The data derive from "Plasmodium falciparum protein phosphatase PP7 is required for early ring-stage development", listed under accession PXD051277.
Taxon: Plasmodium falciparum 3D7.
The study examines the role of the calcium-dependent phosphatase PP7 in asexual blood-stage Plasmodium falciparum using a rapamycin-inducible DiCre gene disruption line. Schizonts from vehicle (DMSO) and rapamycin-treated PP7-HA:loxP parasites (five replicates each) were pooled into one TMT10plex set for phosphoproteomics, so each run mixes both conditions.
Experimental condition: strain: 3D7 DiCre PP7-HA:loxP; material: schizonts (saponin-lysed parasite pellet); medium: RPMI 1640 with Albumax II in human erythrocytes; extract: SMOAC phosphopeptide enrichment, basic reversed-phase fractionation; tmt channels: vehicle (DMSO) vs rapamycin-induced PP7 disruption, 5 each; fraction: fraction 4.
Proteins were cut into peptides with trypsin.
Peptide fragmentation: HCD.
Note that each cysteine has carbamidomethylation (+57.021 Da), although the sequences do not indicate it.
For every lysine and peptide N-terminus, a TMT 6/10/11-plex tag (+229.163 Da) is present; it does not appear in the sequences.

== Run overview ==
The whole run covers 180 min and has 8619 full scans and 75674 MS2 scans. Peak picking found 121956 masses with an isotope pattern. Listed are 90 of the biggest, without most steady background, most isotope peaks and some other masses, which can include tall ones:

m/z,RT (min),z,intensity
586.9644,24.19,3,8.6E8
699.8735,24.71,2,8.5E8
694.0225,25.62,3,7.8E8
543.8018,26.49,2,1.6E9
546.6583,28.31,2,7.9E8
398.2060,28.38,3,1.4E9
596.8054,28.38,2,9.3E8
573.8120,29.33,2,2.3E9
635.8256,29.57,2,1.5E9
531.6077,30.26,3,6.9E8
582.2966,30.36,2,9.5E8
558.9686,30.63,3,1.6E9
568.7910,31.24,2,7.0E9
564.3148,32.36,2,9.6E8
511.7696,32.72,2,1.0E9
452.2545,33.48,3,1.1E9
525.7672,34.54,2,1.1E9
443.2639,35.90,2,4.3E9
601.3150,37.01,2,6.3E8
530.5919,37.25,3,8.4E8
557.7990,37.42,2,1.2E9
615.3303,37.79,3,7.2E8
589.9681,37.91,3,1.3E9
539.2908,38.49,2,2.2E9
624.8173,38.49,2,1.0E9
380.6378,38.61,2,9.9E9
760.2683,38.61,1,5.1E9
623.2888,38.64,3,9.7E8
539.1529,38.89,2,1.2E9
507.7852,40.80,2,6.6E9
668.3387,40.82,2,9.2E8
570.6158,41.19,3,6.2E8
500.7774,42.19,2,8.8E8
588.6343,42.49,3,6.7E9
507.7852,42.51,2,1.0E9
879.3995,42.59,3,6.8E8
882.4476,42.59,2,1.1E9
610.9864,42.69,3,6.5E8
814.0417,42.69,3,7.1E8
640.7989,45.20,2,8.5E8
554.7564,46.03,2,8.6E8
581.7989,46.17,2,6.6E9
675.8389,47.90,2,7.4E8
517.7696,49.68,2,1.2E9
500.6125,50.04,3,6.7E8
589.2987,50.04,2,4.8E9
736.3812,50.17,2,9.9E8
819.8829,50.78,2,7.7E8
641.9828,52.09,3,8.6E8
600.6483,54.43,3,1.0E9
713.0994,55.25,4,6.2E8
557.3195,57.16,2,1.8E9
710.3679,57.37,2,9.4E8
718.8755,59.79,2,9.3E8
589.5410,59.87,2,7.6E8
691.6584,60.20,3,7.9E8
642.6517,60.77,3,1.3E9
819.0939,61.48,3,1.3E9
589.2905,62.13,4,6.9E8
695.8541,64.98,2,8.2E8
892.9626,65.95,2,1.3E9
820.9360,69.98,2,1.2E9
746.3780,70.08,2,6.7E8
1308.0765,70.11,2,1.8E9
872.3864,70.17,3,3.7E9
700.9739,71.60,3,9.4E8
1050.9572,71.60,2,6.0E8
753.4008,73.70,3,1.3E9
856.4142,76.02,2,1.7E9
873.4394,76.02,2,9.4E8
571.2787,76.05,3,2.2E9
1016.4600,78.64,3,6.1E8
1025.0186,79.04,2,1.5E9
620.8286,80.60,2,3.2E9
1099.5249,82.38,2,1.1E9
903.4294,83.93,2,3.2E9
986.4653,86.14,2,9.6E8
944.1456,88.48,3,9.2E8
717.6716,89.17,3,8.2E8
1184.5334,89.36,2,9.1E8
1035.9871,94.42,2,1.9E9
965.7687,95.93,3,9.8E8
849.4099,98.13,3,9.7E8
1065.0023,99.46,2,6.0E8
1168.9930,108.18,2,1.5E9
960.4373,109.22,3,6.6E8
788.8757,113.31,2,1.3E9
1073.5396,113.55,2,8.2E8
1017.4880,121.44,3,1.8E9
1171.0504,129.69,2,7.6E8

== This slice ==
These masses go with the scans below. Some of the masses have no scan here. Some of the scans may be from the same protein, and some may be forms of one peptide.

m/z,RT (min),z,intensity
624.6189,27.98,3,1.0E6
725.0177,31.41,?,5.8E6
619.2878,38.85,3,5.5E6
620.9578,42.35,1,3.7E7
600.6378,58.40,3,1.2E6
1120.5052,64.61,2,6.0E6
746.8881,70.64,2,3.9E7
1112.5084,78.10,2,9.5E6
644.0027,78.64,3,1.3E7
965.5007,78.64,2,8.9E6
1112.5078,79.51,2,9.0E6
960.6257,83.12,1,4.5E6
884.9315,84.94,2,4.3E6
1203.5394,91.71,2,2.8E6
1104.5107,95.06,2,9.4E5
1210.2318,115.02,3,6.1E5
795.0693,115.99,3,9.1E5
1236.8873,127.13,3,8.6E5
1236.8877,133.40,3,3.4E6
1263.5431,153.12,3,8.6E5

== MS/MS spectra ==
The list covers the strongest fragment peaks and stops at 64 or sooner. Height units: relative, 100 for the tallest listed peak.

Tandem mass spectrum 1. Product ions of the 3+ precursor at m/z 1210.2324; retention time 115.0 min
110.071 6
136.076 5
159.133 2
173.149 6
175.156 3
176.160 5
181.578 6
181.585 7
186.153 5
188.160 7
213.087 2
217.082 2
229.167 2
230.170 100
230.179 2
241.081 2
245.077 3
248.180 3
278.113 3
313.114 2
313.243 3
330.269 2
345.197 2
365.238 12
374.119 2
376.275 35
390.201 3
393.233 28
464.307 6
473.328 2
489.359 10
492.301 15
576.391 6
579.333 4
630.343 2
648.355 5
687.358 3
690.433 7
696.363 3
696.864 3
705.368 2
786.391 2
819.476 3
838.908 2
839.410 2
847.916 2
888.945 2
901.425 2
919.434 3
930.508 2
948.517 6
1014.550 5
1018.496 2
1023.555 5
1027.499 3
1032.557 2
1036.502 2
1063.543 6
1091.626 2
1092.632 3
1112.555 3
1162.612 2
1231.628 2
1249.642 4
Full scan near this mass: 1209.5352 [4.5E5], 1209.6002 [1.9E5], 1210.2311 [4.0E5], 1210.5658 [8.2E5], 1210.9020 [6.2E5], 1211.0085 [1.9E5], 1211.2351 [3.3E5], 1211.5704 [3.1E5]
Assigned peaks: y1 = 376.275, y2 = 489.359, y3 = 576.391, y4 = 690.433, y5 = 819.476, y6 = 948.517, y7 = 1063.543, y8 = 1162.612, y9 = 1249.642, b1 = 393.233, b2 = 492.301, b3 = 579.333, y6-H2O = 930.508, y9-H2O = 1231.628, b4-H3PO4 = 648.355, b9-H3PO4++ = 705.368, a1 = 365.238, a2 = 464.307, internal ES = 217.082, internal DE = 245.077, internal YN = 278.113, internal DEE = 374.119, Y immonium = 136.076, whole tag = 230.170
Interpretation: YVSS[+79.9663]SSDKDESS[+79.9663]VYNISVDEENSLK
Confidence: speculative
Alternative assignments: YVSS[+79.9663]SSDKDES[+79.9663]SVYNISVDEENSLK, speculative; YVSS[+79.9663]SSDKDESSVY[+79.9663]NISVDEENSLK, speculative; YVSSSS[+79.9663]DKDESS[+79.9663]VYNISVDEENSLK, speculative
The fragments leave the site open.
From: Protein DOP1 homolog PFC0245c (PFC0245c, O97239), if the peptide is right

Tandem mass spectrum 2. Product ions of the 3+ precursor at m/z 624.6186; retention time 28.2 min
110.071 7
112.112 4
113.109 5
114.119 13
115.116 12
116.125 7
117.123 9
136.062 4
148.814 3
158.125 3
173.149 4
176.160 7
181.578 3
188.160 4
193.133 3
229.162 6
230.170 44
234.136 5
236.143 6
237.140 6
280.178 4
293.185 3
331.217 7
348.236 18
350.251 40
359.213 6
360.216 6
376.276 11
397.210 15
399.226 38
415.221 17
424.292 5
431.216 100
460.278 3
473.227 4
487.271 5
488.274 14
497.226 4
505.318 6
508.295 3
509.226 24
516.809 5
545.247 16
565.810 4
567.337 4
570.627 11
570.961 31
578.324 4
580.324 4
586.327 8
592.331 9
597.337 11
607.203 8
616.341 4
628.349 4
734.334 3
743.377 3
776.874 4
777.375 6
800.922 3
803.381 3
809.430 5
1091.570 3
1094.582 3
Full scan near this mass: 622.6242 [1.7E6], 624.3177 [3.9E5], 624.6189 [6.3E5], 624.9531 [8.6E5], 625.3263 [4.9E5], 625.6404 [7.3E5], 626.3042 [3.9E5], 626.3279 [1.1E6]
Assigned peaks: y1 = 376.276, y2 = 505.318, b1 = 331.217, b4 = 734.334, whole tag = 230.170
Interpretation: TNECY[+79.9663]SM[+15.9949]REK
Confidence: tentative
Alternative assignments: TNECYS[+79.9663]M[+15.9949]REK, speculative
The fragments leave the site open.
From: Protein DOP1 homolog PFC0245c (PFC0245c, O97239)

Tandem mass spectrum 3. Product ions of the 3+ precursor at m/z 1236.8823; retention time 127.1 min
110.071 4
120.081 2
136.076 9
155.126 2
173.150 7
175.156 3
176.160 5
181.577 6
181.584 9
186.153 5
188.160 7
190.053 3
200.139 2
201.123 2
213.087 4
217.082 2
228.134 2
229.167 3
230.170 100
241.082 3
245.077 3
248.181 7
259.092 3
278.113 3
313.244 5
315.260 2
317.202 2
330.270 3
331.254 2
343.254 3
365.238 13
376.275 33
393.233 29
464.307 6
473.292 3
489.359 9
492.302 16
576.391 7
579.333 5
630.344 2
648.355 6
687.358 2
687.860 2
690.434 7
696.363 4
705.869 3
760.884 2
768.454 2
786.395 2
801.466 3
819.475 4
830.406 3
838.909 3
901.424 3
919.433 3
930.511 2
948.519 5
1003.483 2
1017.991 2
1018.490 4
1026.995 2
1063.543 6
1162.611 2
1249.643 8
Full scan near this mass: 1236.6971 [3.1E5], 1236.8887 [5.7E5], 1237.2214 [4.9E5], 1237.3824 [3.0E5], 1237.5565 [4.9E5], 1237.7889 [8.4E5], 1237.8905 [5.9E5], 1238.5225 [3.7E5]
Assigned peaks: y1 = 376.275, y2 = 489.359, y3 = 576.391, y4 = 690.434, y5 = 819.475, y6 = 948.519, y7 = 1063.543, y8 = 1162.611, y9 = 1249.643, b1 = 393.233, b2 = 492.302, b3 = 579.333, y5-H2O = 801.466, y6-H2O = 930.511, b4-H3PO4 = 648.355, a1 = 365.238, a2 = 464.307, internal NI-CO = 200.139, internal IS = 201.123, internal ES = 217.082, internal NI = 228.134, internal EE-H2O = 241.082, internal DE = 245.077, internal EE = 259.092, internal YN = 278.113, internal DK = 473.292, Y immonium = 136.076, whole tag = 230.170
Interpretation: YVSS[+79.9663]SS[+79.9663]DKDESS[+79.9663]VYNISVDEENSLK
Confidence: speculative
Alternative assignments: YVSS[+79.9663]SS[+79.9663]DKDES[+79.9663]SVYNISVDEENSLK, speculative; YVSS[+79.9663]S[+79.9663]S[+79.9663]DKDESSVYNISVDEENSLK, speculative; YVSS[+79.9663]S[+79.9663]SDKDESS[+79.9663]VYNISVDEENSLK, speculative
The fragments leave the site open.
From: Protein DOP1 homolog PFC0245c (PFC0245c, O97239), if the peptide is right

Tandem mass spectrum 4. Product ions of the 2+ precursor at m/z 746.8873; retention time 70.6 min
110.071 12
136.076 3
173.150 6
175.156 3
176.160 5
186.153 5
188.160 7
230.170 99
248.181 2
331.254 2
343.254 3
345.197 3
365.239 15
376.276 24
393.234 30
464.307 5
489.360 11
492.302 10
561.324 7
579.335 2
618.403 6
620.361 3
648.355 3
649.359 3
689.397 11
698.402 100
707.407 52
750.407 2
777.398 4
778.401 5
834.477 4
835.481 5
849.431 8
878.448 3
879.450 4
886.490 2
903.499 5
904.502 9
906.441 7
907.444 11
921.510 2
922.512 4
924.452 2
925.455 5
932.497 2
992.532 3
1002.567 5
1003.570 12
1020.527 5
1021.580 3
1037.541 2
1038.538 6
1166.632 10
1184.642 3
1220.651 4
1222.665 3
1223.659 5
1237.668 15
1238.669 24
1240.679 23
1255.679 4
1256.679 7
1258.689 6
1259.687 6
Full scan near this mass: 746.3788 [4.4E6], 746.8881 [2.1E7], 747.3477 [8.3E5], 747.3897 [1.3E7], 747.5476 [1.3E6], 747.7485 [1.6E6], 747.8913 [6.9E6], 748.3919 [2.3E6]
Assigned peaks: y1 = 376.276, y2 = 489.360, y3 = 618.403, y5 = 834.477, b1 = 393.234, b2 = 492.302, y6-H3PO4 = 903.499, y7-H3PO4 = 1002.567, b3-H3PO4 = 561.324, b4-H3PO4 = 648.355, b5-H3PO4 = 777.398, b6-H3PO4 = 906.441, a1 = 365.239, a2 = 464.307, Y immonium = 136.076, whole tag = 230.170
Interpretation: YVS[+79.9663]SEELK
Confidence: fair
Alternative assignments: YVSS[+79.9663]EELK, speculative
The fragments leave the site open.
From: Protein DOP1 homolog PFC0245c (PFC0245c, O97239)

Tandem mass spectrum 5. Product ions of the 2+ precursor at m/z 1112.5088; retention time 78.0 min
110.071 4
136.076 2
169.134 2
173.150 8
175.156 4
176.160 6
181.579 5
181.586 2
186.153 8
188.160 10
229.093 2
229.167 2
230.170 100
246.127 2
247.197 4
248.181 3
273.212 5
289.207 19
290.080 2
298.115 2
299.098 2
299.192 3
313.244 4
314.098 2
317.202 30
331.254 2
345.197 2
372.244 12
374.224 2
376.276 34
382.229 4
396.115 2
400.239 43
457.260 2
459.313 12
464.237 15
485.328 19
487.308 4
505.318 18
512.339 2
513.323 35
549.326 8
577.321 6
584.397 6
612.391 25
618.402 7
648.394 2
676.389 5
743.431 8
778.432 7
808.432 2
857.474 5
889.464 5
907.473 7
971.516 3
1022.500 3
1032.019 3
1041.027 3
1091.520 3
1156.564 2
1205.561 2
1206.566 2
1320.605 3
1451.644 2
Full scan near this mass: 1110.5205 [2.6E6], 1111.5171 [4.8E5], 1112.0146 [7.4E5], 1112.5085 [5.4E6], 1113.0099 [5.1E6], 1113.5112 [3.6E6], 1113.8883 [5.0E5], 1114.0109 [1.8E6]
Assigned peaks: y1 = 376.276, y2 = 505.318, y3 = 618.402, y4 = 778.432, y5 = 907.473, y6 = 1022.500, b1 = 317.202, b2 = 464.237, b3 = 577.321, b4 = 676.389, y2-H2O = 487.308, y5-H2O = 889.464, y7-H3PO4 = 1091.520, y8-H3PO4 = 1205.561, b2-CH4SO = 400.239, b3-CH4SO = 513.323, b4-CH4SO = 612.391, b5-CH4SO = 743.431, b6-CH4SO = 857.474, b7-CH4SO = 971.516, a1 = 289.207, a3 = 549.326, a4 = 648.394, whole tag = 230.170, y8-H3PO4 M+1 = 1206.566
Interpretation: SM[+15.9949]IVMNNS[+79.9663]DECIEK
Confidence: firm
Alternative assignments: -
From: Protein DOP1 homolog PFC0245c (PFC0245c, O97239)

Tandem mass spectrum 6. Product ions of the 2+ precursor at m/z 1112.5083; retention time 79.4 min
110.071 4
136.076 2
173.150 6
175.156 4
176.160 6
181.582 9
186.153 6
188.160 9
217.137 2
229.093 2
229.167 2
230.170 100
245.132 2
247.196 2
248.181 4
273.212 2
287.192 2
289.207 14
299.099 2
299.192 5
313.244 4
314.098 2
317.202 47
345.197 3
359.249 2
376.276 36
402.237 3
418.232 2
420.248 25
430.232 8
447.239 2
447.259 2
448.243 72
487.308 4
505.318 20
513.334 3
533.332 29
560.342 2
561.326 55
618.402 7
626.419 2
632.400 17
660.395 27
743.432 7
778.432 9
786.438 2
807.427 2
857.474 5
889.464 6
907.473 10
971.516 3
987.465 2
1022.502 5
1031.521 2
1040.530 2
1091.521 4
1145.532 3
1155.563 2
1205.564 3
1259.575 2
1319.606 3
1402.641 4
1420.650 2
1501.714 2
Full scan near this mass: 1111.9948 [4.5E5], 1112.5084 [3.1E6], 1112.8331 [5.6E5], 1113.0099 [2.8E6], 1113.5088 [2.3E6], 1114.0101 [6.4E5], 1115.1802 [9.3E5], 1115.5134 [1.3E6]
The same precursor as scan 5. A modification may sit on another residue here, which would move the fragments between the two sites. The peaks in common include scan 5's b1, y1, y2, y3, y4, y5 and y6.
Assigned peaks: y1 = 376.276, y2 = 505.318, y3 = 618.402, y4 = 778.432, y5 = 907.473, y6 = 1022.502, b1 = 317.202, b2 = 448.243, b3 = 561.326, b4 = 660.395, b5 = 807.427, y1-NH3 = 359.249, y2-H2O = 487.308, y5-H2O = 889.464, y7-H3PO4 = 1091.521, y8-H3PO4 = 1205.564, y9-H3PO4 = 1319.606, b2-H2O = 430.232, b5-CH4SO = 743.432, b6-CH4SO = 857.474, b7-CH4SO = 971.516, a1 = 289.207, a2 = 420.248, a3 = 533.332, a4 = 632.400, internal MI-CO = 217.137, internal NN = 229.093, internal MI = 245.132, whole tag = 230.170
Interpretation: SMIVM[+15.9949]NNS[+79.9663]DECIEK
Confidence: firm
Alternative assignments: -
From: Protein DOP1 homolog PFC0245c (PFC0245c, O97239)

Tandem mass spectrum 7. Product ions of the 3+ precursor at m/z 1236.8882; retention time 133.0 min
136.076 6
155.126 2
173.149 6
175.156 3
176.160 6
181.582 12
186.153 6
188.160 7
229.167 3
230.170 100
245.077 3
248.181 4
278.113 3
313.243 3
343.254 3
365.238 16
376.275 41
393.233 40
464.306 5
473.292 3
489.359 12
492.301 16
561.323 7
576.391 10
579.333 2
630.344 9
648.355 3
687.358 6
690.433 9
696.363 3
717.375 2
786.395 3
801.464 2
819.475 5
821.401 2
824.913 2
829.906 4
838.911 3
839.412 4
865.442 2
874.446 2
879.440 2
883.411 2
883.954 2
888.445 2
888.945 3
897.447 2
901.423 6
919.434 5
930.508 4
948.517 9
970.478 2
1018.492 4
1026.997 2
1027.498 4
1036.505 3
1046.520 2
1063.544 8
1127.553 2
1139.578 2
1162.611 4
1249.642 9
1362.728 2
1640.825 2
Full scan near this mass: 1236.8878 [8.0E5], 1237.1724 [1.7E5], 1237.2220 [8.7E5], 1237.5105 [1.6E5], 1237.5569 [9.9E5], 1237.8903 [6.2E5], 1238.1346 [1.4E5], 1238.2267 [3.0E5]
Assigned peaks: y1 = 376.275, y2 = 489.359, y3 = 576.391, y4 = 690.433, y5 = 819.475, y6 = 948.517, y7 = 1063.544, y8 = 1162.611, y9 = 1249.642, y10 = 1362.728, b1 = 393.233, b2 = 492.301, b3 = 579.333, y5-H2O = 801.464, y6-H2O = 930.508, y7-NH3 = 1046.520, b3-H2O = 561.323, b4-H3PO4 = 648.355, a1 = 365.238, a2 = 464.306, internal DE = 245.077, internal YN = 278.113, internal DK = 473.292, Y immonium = 136.076, whole tag = 230.170
Interpretation: YVSS[+79.9663]S[+79.9663]SDKDESS[+79.9663]VYNISVDEENSLK
Confidence: speculative
Alternative assignments: YVSS[+79.9663]S[+79.9663]SDKDES[+79.9663]SVYNISVDEENSLK, speculative; YVSS[+79.9663]S[+79.9663]S[+79.9663]DKDESSVYNISVDEENSLK, speculative; YVSS[+79.9663]SS[+79.9663]DKDESS[+79.9663]VYNISVDEENSLK, speculative
The fragments leave the site open.
From: Protein DOP1 homolog PFC0245c (PFC0245c, O97239), if the peptide is right

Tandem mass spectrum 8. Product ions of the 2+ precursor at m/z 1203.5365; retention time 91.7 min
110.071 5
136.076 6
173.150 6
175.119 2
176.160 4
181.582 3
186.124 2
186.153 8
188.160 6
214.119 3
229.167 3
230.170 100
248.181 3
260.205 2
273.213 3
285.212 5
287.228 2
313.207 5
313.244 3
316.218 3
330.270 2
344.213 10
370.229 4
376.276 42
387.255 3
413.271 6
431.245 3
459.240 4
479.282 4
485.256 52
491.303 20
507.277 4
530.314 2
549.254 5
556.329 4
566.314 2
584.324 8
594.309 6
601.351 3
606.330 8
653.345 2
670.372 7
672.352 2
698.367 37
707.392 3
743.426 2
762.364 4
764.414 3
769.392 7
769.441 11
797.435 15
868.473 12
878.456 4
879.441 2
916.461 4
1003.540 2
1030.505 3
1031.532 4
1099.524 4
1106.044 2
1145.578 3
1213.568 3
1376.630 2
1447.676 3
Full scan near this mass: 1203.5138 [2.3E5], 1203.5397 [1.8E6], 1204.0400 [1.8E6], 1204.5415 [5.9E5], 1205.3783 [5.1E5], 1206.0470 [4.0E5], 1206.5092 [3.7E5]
Assigned peaks: y1 = 376.276, y2 = 491.303, y3 = 606.330, y4 = 769.392, y5 = 916.461, y6 = 1030.505, b3 = 549.254, b5 = 762.364, y7-H3PO4 = 1099.524, y8-H3PO4 = 1213.568, y9-H3PO4 = 1376.630, y10-H3PO4 = 1447.676, b2-CH4SO = 370.229, b3-CH4SO = 485.256, b4-CH4SO = 584.324, b5-CH4SO = 698.367, b6-CH4SO = 797.435, b7-CH4SO = 868.473, b8-CH4SO = 1031.532, b9-CH4SO = 1145.578, Y immonium = 136.076, whole tag = 230.170
Interpretation: M[+15.9949]GDVNVAYNS[+79.9663]NFYDDK
Confidence: firm
Alternative assignments: -
From: Protein DOP1 homolog PFC0245c (PFC0245c, O97239)

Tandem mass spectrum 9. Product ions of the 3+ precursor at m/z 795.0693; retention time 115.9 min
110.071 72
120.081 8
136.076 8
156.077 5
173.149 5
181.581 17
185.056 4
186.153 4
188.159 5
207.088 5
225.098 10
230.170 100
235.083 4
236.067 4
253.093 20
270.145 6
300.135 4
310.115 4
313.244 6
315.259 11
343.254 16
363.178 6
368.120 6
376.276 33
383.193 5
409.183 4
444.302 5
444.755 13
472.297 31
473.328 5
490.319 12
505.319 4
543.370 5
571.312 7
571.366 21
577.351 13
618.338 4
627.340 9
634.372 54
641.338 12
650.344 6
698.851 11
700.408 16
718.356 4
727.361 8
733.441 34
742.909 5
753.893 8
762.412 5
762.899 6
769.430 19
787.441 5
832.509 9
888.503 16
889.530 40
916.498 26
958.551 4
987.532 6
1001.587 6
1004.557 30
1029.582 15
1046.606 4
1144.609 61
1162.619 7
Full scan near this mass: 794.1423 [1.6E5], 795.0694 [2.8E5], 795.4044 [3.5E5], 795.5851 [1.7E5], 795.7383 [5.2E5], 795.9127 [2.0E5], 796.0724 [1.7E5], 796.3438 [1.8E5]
Assigned peaks: y1 = 376.276, y2 = 490.319, y3 = 577.351, y4 = 634.372, y5 = 733.441, y6 = 832.509, y7 = 889.530, y8 = 1004.557, y9++ = 571.312, b1 = 343.254, b2 = 472.297, b3 = 571.366, b4 = 700.408, y8-NH3 = 987.532, b5-H3PO4 = 769.430, b6-H3PO4 = 916.498, b7-H3PO4 = 1029.582, b8-H3PO4 = 1144.609, b9-H3PO4++ = 641.338, b10-H3PO4++ = 698.851, b11-H3PO4++ = 727.361, a1 = 315.259, a2 = 444.302, a3 = 543.370, p-H3PO4+++ = 762.412, internal DH-CO = 225.098, internal DH = 253.093, internal HN[+0.9840]G = 310.115, internal DHN[+0.9840] = 368.120, internal HN[+0.9840]GV = 409.183, H immonium = 110.071, F immonium = 120.081, whole tag = 230.170
Interpretation: IEVES[+79.9663]FLDHN[+0.9840]GVVGSNK
Confidence: good
Alternative assignments: -
From: Protein DOP1 homolog PFC0245c (PFC0245c, O97239)

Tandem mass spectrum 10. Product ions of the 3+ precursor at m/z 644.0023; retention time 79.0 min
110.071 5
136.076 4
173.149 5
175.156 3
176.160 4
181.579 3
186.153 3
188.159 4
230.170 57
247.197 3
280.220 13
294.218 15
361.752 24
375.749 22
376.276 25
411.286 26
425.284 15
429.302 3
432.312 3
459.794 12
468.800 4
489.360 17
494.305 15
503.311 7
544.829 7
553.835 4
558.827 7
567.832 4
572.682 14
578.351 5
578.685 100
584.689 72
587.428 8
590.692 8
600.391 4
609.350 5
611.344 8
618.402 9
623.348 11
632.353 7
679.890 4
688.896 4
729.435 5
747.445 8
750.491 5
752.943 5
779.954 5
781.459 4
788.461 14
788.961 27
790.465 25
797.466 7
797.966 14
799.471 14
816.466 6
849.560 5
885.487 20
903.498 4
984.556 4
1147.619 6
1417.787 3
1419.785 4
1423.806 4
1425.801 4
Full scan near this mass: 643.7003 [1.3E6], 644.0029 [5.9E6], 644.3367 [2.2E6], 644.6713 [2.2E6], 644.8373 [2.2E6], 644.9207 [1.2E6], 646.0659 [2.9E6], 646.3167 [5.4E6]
Assigned peaks: y1 = 376.276, y2 = 489.360, y3 = 618.402, y4 = 747.445, b1 = 587.428, b1++ = 294.218, b2 = 750.491, b2++ = 375.749, b3 = 849.560, b3++ = 425.284, y3-H2O = 600.391, y4-H2O = 729.435, y5-H3PO4 = 816.466, b4-H3PO4++ = 459.794, p-H3PO4+++ = 611.344, Y immonium = 136.076, whole tag = 230.170
Interpretation: KYVS[+79.9663]S[+79.9663]EELK
Confidence: firm
Alternative assignments: -
From: Protein DOP1 homolog PFC0245c (PFC0245c, O97239)

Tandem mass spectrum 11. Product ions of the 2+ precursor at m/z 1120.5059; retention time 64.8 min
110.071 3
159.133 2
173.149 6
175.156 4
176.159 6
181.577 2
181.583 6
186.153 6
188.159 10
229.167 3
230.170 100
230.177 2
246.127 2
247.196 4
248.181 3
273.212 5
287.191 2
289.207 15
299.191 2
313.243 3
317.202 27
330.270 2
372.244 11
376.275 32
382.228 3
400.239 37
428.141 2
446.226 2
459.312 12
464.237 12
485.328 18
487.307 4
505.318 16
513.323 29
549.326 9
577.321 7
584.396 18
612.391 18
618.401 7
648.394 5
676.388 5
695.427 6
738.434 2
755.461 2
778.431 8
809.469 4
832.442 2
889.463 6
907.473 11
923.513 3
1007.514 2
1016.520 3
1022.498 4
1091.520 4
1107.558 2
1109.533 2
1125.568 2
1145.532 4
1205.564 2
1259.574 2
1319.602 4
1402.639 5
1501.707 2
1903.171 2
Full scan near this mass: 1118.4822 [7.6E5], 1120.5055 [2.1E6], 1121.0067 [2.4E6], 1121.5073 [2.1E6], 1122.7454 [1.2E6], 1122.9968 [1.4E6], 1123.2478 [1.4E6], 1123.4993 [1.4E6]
Compared with scan 5, this peptide measures about 15.99 Da heavier. Shared peaks include that scan's b3, b4, y1, y2, y3, y4, y5 and y6.
Assigned peaks: y1 = 376.275, y2 = 505.318, y3 = 618.401, y4 = 778.431, y5 = 907.473, y6 = 1022.498, b1 = 317.202, b2 = 464.237, b3 = 577.321, b4 = 676.388, y2-H2O = 487.307, y5-H2O = 889.463, y7-H3PO4 = 1091.520, y8-H3PO4 = 1205.564, y9-H3PO4 = 1319.602, b2-CH4SO = 400.239, b2-H2O = 446.226, b3-CH4SO = 513.323, b4-CH4SO = 612.391, a1 = 289.207, a3 = 549.326, a4 = 648.394, whole tag = 230.170
Interpretation: SM[+15.9949]IVM[+15.9949]NNS[+79.9663]DECIEK
Confidence: firm
Alternative assignments: -
From: Protein DOP1 homolog PFC0245c (PFC0245c, O97239)

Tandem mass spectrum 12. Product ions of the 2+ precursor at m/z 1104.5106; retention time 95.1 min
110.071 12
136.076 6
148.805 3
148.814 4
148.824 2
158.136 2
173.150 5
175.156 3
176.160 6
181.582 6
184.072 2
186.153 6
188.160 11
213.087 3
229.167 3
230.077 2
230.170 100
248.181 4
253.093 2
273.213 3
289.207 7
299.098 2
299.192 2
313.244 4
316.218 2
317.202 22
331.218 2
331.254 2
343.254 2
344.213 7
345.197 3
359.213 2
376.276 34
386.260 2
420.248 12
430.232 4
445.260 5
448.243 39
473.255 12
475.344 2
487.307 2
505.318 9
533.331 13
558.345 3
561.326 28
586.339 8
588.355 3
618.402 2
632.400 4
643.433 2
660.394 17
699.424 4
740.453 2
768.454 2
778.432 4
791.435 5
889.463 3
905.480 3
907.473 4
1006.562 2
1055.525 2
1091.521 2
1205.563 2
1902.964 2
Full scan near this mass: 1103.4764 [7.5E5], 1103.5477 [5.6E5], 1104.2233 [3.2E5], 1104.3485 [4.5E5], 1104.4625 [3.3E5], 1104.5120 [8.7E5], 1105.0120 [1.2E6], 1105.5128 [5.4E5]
Relative to scan 6, this peptide measures about 16.00 Da lighter. The peaks in common include scan 6's b2, b3, b4, y1, y2, y3, y4 and y5. Moved by the same mass: scan 6's b5 to 791.435.
Assigned peaks: y1 = 376.276, y2 = 505.318, y3 = 618.402, y4 = 778.432, y5 = 907.473, b1 = 317.202, b2 = 448.243, b3 = 561.326, b4 = 660.394, b5 = 791.435, b6 = 905.480, y2-H2O = 487.307, y5-H2O = 889.463, y7-H3PO4 = 1091.521, y8-H3PO4 = 1205.563, b2-H2O = 430.232, a1 = 289.207, a2 = 420.248, a3 = 533.331, a4 = 632.400, p-H3PO4++ = 1055.525, whole tag = 230.170
Interpretation: SMIVMNNS[+79.9663]DECIEK
Confidence: firm
Alternative assignments: -
From: Protein DOP1 homolog PFC0245c (PFC0245c, O97239)

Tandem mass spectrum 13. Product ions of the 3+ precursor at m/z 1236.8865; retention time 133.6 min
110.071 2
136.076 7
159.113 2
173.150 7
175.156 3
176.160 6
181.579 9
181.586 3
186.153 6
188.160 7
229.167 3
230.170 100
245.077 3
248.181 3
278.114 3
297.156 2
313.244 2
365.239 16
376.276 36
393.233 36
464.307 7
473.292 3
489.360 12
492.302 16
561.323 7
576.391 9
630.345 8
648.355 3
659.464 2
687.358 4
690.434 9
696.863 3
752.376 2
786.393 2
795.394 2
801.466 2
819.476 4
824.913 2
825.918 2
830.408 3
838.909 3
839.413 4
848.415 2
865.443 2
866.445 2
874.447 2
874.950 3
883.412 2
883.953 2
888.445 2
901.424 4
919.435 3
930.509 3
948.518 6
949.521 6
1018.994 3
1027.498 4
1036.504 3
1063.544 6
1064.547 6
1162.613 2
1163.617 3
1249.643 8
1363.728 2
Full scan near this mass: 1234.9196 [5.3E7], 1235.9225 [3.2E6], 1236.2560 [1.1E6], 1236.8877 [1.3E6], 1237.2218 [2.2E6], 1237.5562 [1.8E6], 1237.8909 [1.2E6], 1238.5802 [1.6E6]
Assigned peaks: y1 = 376.276, y2 = 489.360, y3 = 576.391, y4 = 690.434, y5 = 819.476, y6 = 948.518, y7 = 1063.544, y8 = 1162.613, y9 = 1249.643, b1 = 393.233, b2 = 492.302, y5-H2O = 801.466, y6-H2O = 930.509, b3-H3PO4 = 561.323, b4-H3PO4 = 648.355, a1 = 365.239, a2 = 464.307, internal DE = 245.077, internal YN = 278.114, internal DK = 473.292, Y immonium = 136.076, whole tag = 230.170, y6 M+1 = 949.521, y7 M+1 = 1064.547, y8 M+1 = 1163.617
Interpretation: YVS[+79.9663]SSS[+79.9663]DKDESS[+79.9663]VYNISVDEENSLK
Confidence: speculative
Alternative assignments: YVS[+79.9663]SSS[+79.9663]DKDES[+79.9663]SVYNISVDEENSLK, speculative; YVS[+79.9663]SS[+79.9663]SDKDESS[+79.9663]VYNISVDEENSLK, speculative; YVS[+79.9663]SS[+79.9663]S[+79.9663]DKDESSVYNISVDEENSLK, speculative
The fragments leave the site open.
From: Protein DOP1 homolog PFC0245c (PFC0245c, O97239), if the peptide is right

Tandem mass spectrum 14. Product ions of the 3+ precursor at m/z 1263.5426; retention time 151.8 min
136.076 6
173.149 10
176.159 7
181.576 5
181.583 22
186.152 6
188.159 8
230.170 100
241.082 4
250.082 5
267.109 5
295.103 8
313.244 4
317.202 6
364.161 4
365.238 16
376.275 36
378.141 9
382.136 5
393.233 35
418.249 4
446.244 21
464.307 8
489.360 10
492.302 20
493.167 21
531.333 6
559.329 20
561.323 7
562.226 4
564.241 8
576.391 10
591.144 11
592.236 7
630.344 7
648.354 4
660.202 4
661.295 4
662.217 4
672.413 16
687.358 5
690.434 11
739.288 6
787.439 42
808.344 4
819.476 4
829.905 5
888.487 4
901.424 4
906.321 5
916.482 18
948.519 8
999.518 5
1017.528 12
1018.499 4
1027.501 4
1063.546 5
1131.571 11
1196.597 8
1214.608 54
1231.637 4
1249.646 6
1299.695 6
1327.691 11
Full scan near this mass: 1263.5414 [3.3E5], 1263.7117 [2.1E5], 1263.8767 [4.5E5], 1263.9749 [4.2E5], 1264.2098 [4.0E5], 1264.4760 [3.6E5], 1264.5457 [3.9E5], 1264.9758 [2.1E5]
Assigned peaks: y1 = 376.275, y2 = 489.360, y3 = 576.391, y4 = 690.434, y5 = 819.476, y6 = 948.519, y7 = 1063.546, y9 = 1249.646, b1 = 393.233, b2 = 492.302, y9-H2O = 1231.637, b3-H3PO4 = 561.323, b4-H3PO4 = 648.354, a1 = 365.238, a2 = 464.307, Y immonium = 136.076, whole tag = 230.170
Interpretation: YVS[+79.9663]SS[+79.9663]S[+79.9663]DKDES[+79.9663]SVYNISVDEENSLK
Confidence: speculative
Alternative assignments: YVS[+79.9663]SS[+79.9663]S[+79.9663]DKDESS[+79.9663]VYNISVDEENSLK, speculative; YVS[+79.9663]SS[+79.9663]S[+79.9663]DKDESSVY[+79.9663]NISVDEENSLK, speculative; YVSS[+79.9663]S[+79.9663]S[+79.9663]DKDES[+79.9663]SVYNISVDEENSLK, speculative
The fragments leave the site open.
From: Protein DOP1 homolog PFC0245c (PFC0245c, O97239), if the peptide is right

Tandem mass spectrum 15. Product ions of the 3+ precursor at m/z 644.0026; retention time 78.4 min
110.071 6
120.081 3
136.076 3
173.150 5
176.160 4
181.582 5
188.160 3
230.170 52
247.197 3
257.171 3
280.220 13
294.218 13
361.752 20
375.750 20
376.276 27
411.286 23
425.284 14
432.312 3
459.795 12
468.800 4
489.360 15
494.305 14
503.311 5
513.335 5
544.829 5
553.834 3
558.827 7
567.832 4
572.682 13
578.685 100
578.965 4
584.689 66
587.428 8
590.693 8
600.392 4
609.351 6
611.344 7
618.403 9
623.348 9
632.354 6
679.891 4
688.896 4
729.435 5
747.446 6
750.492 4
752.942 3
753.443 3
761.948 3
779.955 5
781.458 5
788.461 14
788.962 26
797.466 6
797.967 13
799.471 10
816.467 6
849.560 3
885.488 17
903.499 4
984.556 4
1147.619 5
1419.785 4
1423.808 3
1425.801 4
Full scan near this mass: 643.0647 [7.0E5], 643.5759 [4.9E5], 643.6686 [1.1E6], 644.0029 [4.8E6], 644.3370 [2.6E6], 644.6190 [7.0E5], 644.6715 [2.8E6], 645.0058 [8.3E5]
The same precursor as scan 10. Recurring here: that scan's b2, b2++, b3, b3++, y1, y2, y3 and y4.
Assigned peaks: y1 = 376.276, y2 = 489.360, y3 = 618.403, y4 = 747.446, b1 = 587.428, b1++ = 294.218, b2 = 750.492, b2++ = 375.750, b3 = 849.560, b3++ = 425.284, y3-H2O = 600.392, y4-H2O = 729.435, y5-H3PO4 = 816.467, b4-H3PO4++ = 459.795, p-H3PO4+++ = 611.344, Y immonium = 136.076, whole tag = 230.170
Interpretation: KYVS[+79.9663]S[+79.9663]EELK
Confidence: firm
Alternative assignments: -
From: Protein DOP1 homolog PFC0245c (PFC0245c, O97239)

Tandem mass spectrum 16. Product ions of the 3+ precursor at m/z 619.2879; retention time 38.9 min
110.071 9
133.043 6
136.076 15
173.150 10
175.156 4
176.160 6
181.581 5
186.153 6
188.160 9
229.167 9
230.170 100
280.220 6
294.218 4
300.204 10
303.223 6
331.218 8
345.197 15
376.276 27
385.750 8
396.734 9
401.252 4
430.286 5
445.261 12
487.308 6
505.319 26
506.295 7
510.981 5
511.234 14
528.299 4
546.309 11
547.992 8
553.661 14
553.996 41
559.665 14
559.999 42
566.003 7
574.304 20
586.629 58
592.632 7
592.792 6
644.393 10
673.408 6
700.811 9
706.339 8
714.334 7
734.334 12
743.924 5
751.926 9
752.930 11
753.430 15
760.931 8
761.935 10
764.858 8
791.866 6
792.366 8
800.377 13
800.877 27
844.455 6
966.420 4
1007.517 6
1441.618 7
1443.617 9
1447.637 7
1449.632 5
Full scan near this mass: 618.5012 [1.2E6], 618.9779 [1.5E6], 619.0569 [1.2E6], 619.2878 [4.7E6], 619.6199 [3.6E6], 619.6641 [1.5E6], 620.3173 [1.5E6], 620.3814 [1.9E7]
Assigned peaks: y1 = 376.276, y2 = 505.319, y4++ = 396.734, b1 = 331.218, b2 = 445.261, b3 = 574.304, b4 = 734.334, y2-H2O = 487.308, y3-NH3 = 644.393, y7-H3PO4++ = 592.792, y9-H3PO4++ = 714.334, b6-H3PO4 = 966.420, a1 = 303.223, a3 = 546.309, a4 = 706.339, p-H3PO4+++ = 586.629, C(cam) immonium = 133.043, Y immonium = 136.076, whole tag = 230.170
Interpretation: TNECYS[+79.9663]MREK
Confidence: firm
Alternative assignments: -
From: Protein DOP1 homolog PFC0245c (PFC0245c, O97239)

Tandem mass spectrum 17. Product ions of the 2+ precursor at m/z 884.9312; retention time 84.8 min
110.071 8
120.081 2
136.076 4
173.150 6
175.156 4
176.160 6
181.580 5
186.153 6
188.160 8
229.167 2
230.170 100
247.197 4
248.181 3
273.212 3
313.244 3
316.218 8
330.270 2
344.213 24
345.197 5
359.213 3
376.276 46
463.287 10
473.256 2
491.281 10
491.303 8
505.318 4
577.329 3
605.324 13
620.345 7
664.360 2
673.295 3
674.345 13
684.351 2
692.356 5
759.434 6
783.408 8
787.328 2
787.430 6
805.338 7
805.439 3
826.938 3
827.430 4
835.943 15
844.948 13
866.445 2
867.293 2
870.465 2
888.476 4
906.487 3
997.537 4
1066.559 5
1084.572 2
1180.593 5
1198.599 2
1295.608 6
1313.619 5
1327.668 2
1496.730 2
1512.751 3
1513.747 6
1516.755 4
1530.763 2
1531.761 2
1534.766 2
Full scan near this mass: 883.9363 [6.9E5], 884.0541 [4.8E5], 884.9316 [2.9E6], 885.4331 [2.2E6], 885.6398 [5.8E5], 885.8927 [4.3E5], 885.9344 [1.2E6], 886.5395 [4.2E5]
Assigned peaks: y1 = 376.276, y2 = 491.303, y3 = 620.345, y4 = 783.408, b1 = 344.213, b2 = 491.281, b3 = 605.324, b4 = 692.356, b5 = 805.439, y5-H3PO4 = 866.445, y7-H3PO4 = 1066.559, y9-H3PO4 = 1327.668, b4-H2O = 674.345, b5-H2O = 787.430, b6-H3PO4 = 888.476, b8-H3PO4 = 1180.593, b9-H3PO4 = 1295.608, a1 = 316.218, a2 = 463.287, a3 = 577.329, a4 = 664.360, p-H3PO4++ = 835.943, F immonium = 120.081, Y immonium = 136.076, whole tag = 230.170
Interpretation: NFNSLT[+79.9663]YEDK
Confidence: good
Alternative assignments: NFNS[+79.9663]LTYEDK, speculative
The fragments leave the site open.
From: Protein DOP1 homolog PFC0245c (PFC0245c, O97239)

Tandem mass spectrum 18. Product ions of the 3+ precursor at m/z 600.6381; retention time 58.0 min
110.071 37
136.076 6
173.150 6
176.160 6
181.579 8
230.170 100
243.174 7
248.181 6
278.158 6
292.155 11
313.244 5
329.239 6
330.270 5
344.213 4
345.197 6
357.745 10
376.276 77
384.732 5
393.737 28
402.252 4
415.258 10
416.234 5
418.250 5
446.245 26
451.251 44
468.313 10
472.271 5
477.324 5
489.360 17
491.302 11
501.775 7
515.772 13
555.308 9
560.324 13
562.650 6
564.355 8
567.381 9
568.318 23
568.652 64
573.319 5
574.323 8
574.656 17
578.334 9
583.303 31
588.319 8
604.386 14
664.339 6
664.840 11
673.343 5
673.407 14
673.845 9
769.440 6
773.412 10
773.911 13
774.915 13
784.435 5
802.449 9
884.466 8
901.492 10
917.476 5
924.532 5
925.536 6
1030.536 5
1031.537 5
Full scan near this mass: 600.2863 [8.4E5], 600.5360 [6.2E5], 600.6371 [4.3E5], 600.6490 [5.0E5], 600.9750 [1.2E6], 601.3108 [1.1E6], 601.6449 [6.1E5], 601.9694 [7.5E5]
Assigned peaks: y1 = 376.276, y2 = 489.360, y3 = 604.386, b2 = 446.245, b3 = 583.303, b3++ = 292.155, a2 = 418.250, a3 = 555.308, H immonium = 110.071, whole tag = 230.170
Interpretation: SEHIS[+79.9663]SM[+15.9949]VDIK
Confidence: fair
Alternative assignments: SEHISS[+79.9663]M[+15.9949]VDIK, speculative
The fragments leave the site open.
From: Protein DOP1 homolog PFC0245c (PFC0245c, O97239)

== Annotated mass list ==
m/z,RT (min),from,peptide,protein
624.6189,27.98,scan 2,TNECY[+79.9663]SM[+15.9949]REK (site uncertain),PFC0245c
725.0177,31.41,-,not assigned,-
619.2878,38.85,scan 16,TNECYS[+79.9663]MREK,PFC0245c
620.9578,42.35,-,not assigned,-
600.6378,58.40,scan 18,SEHIS[+79.9663]SM[+15.9949]VDIK (site uncertain),PFC0245c
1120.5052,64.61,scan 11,SM[+15.9949]IVM[+15.9949]NNS[+79.9663]DECIEK,PFC0245c
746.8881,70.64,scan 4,YVS[+79.9663]SEELK (site uncertain),PFC0245c
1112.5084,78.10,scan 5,SM[+15.9949]IVMNNS[+79.9663]DECIEK,PFC0245c
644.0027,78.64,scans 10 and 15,KYVS[+79.9663]S[+79.9663]EELK,PFC0245c
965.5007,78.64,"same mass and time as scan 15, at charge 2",KYVS[+79.9663]S[+79.9663]EELK,PFC0245c
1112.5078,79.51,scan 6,SMIVM[+15.9949]NNS[+79.9663]DECIEK,PFC0245c
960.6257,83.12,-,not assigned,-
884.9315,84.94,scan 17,NFNSLT[+79.9663]YEDK (site uncertain),PFC0245c
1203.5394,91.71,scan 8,M[+15.9949]GDVNVAYNS[+79.9663]NFYDDK,PFC0245c
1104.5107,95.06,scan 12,SMIVMNNS[+79.9663]DECIEK,PFC0245c
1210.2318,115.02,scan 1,YVSS[+79.9663]SSDKDESS[+79.9663]VYNISVDEENSLK (only a guess),"PFC0245c, if the peptide is right"
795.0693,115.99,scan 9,IEVES[+79.9663]FLDHN[+0.9840]GVVGSNK,PFC0245c
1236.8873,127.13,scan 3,YVSS[+79.9663]SS[+79.9663]DKDESS[+79.9663]VYNISVDEENSLK (only a guess),"PFC0245c, if the peptide is right"
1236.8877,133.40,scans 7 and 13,YVS[+79.9663]SSS[+79.9663]DKDESS[+79.9663]VYNISVDEENSLK (only a guess),"PFC0245c, if the peptide is right"
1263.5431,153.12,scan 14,YVS[+79.9663]SS[+79.9663]S[+79.9663]DKDES[+79.9663]SVYNISVDEENSLK (only a guess),"PFC0245c, if the peptide is right"

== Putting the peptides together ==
- Scans 2, 4, 5, 6, 8, 9, 10, 11, 12, 15, 16, 17 and 18: 8 peptides of Protein DOP1 homolog PFC0245c (PFC0245c, O97239). These scans cover residues 2545-2570, 2760-2776, 2811-2824, 3390-3399, 3532-3542 and 3613-3621 of its 3933 residues. Scans 1, 3, 7, 13 and 14 may belong here too.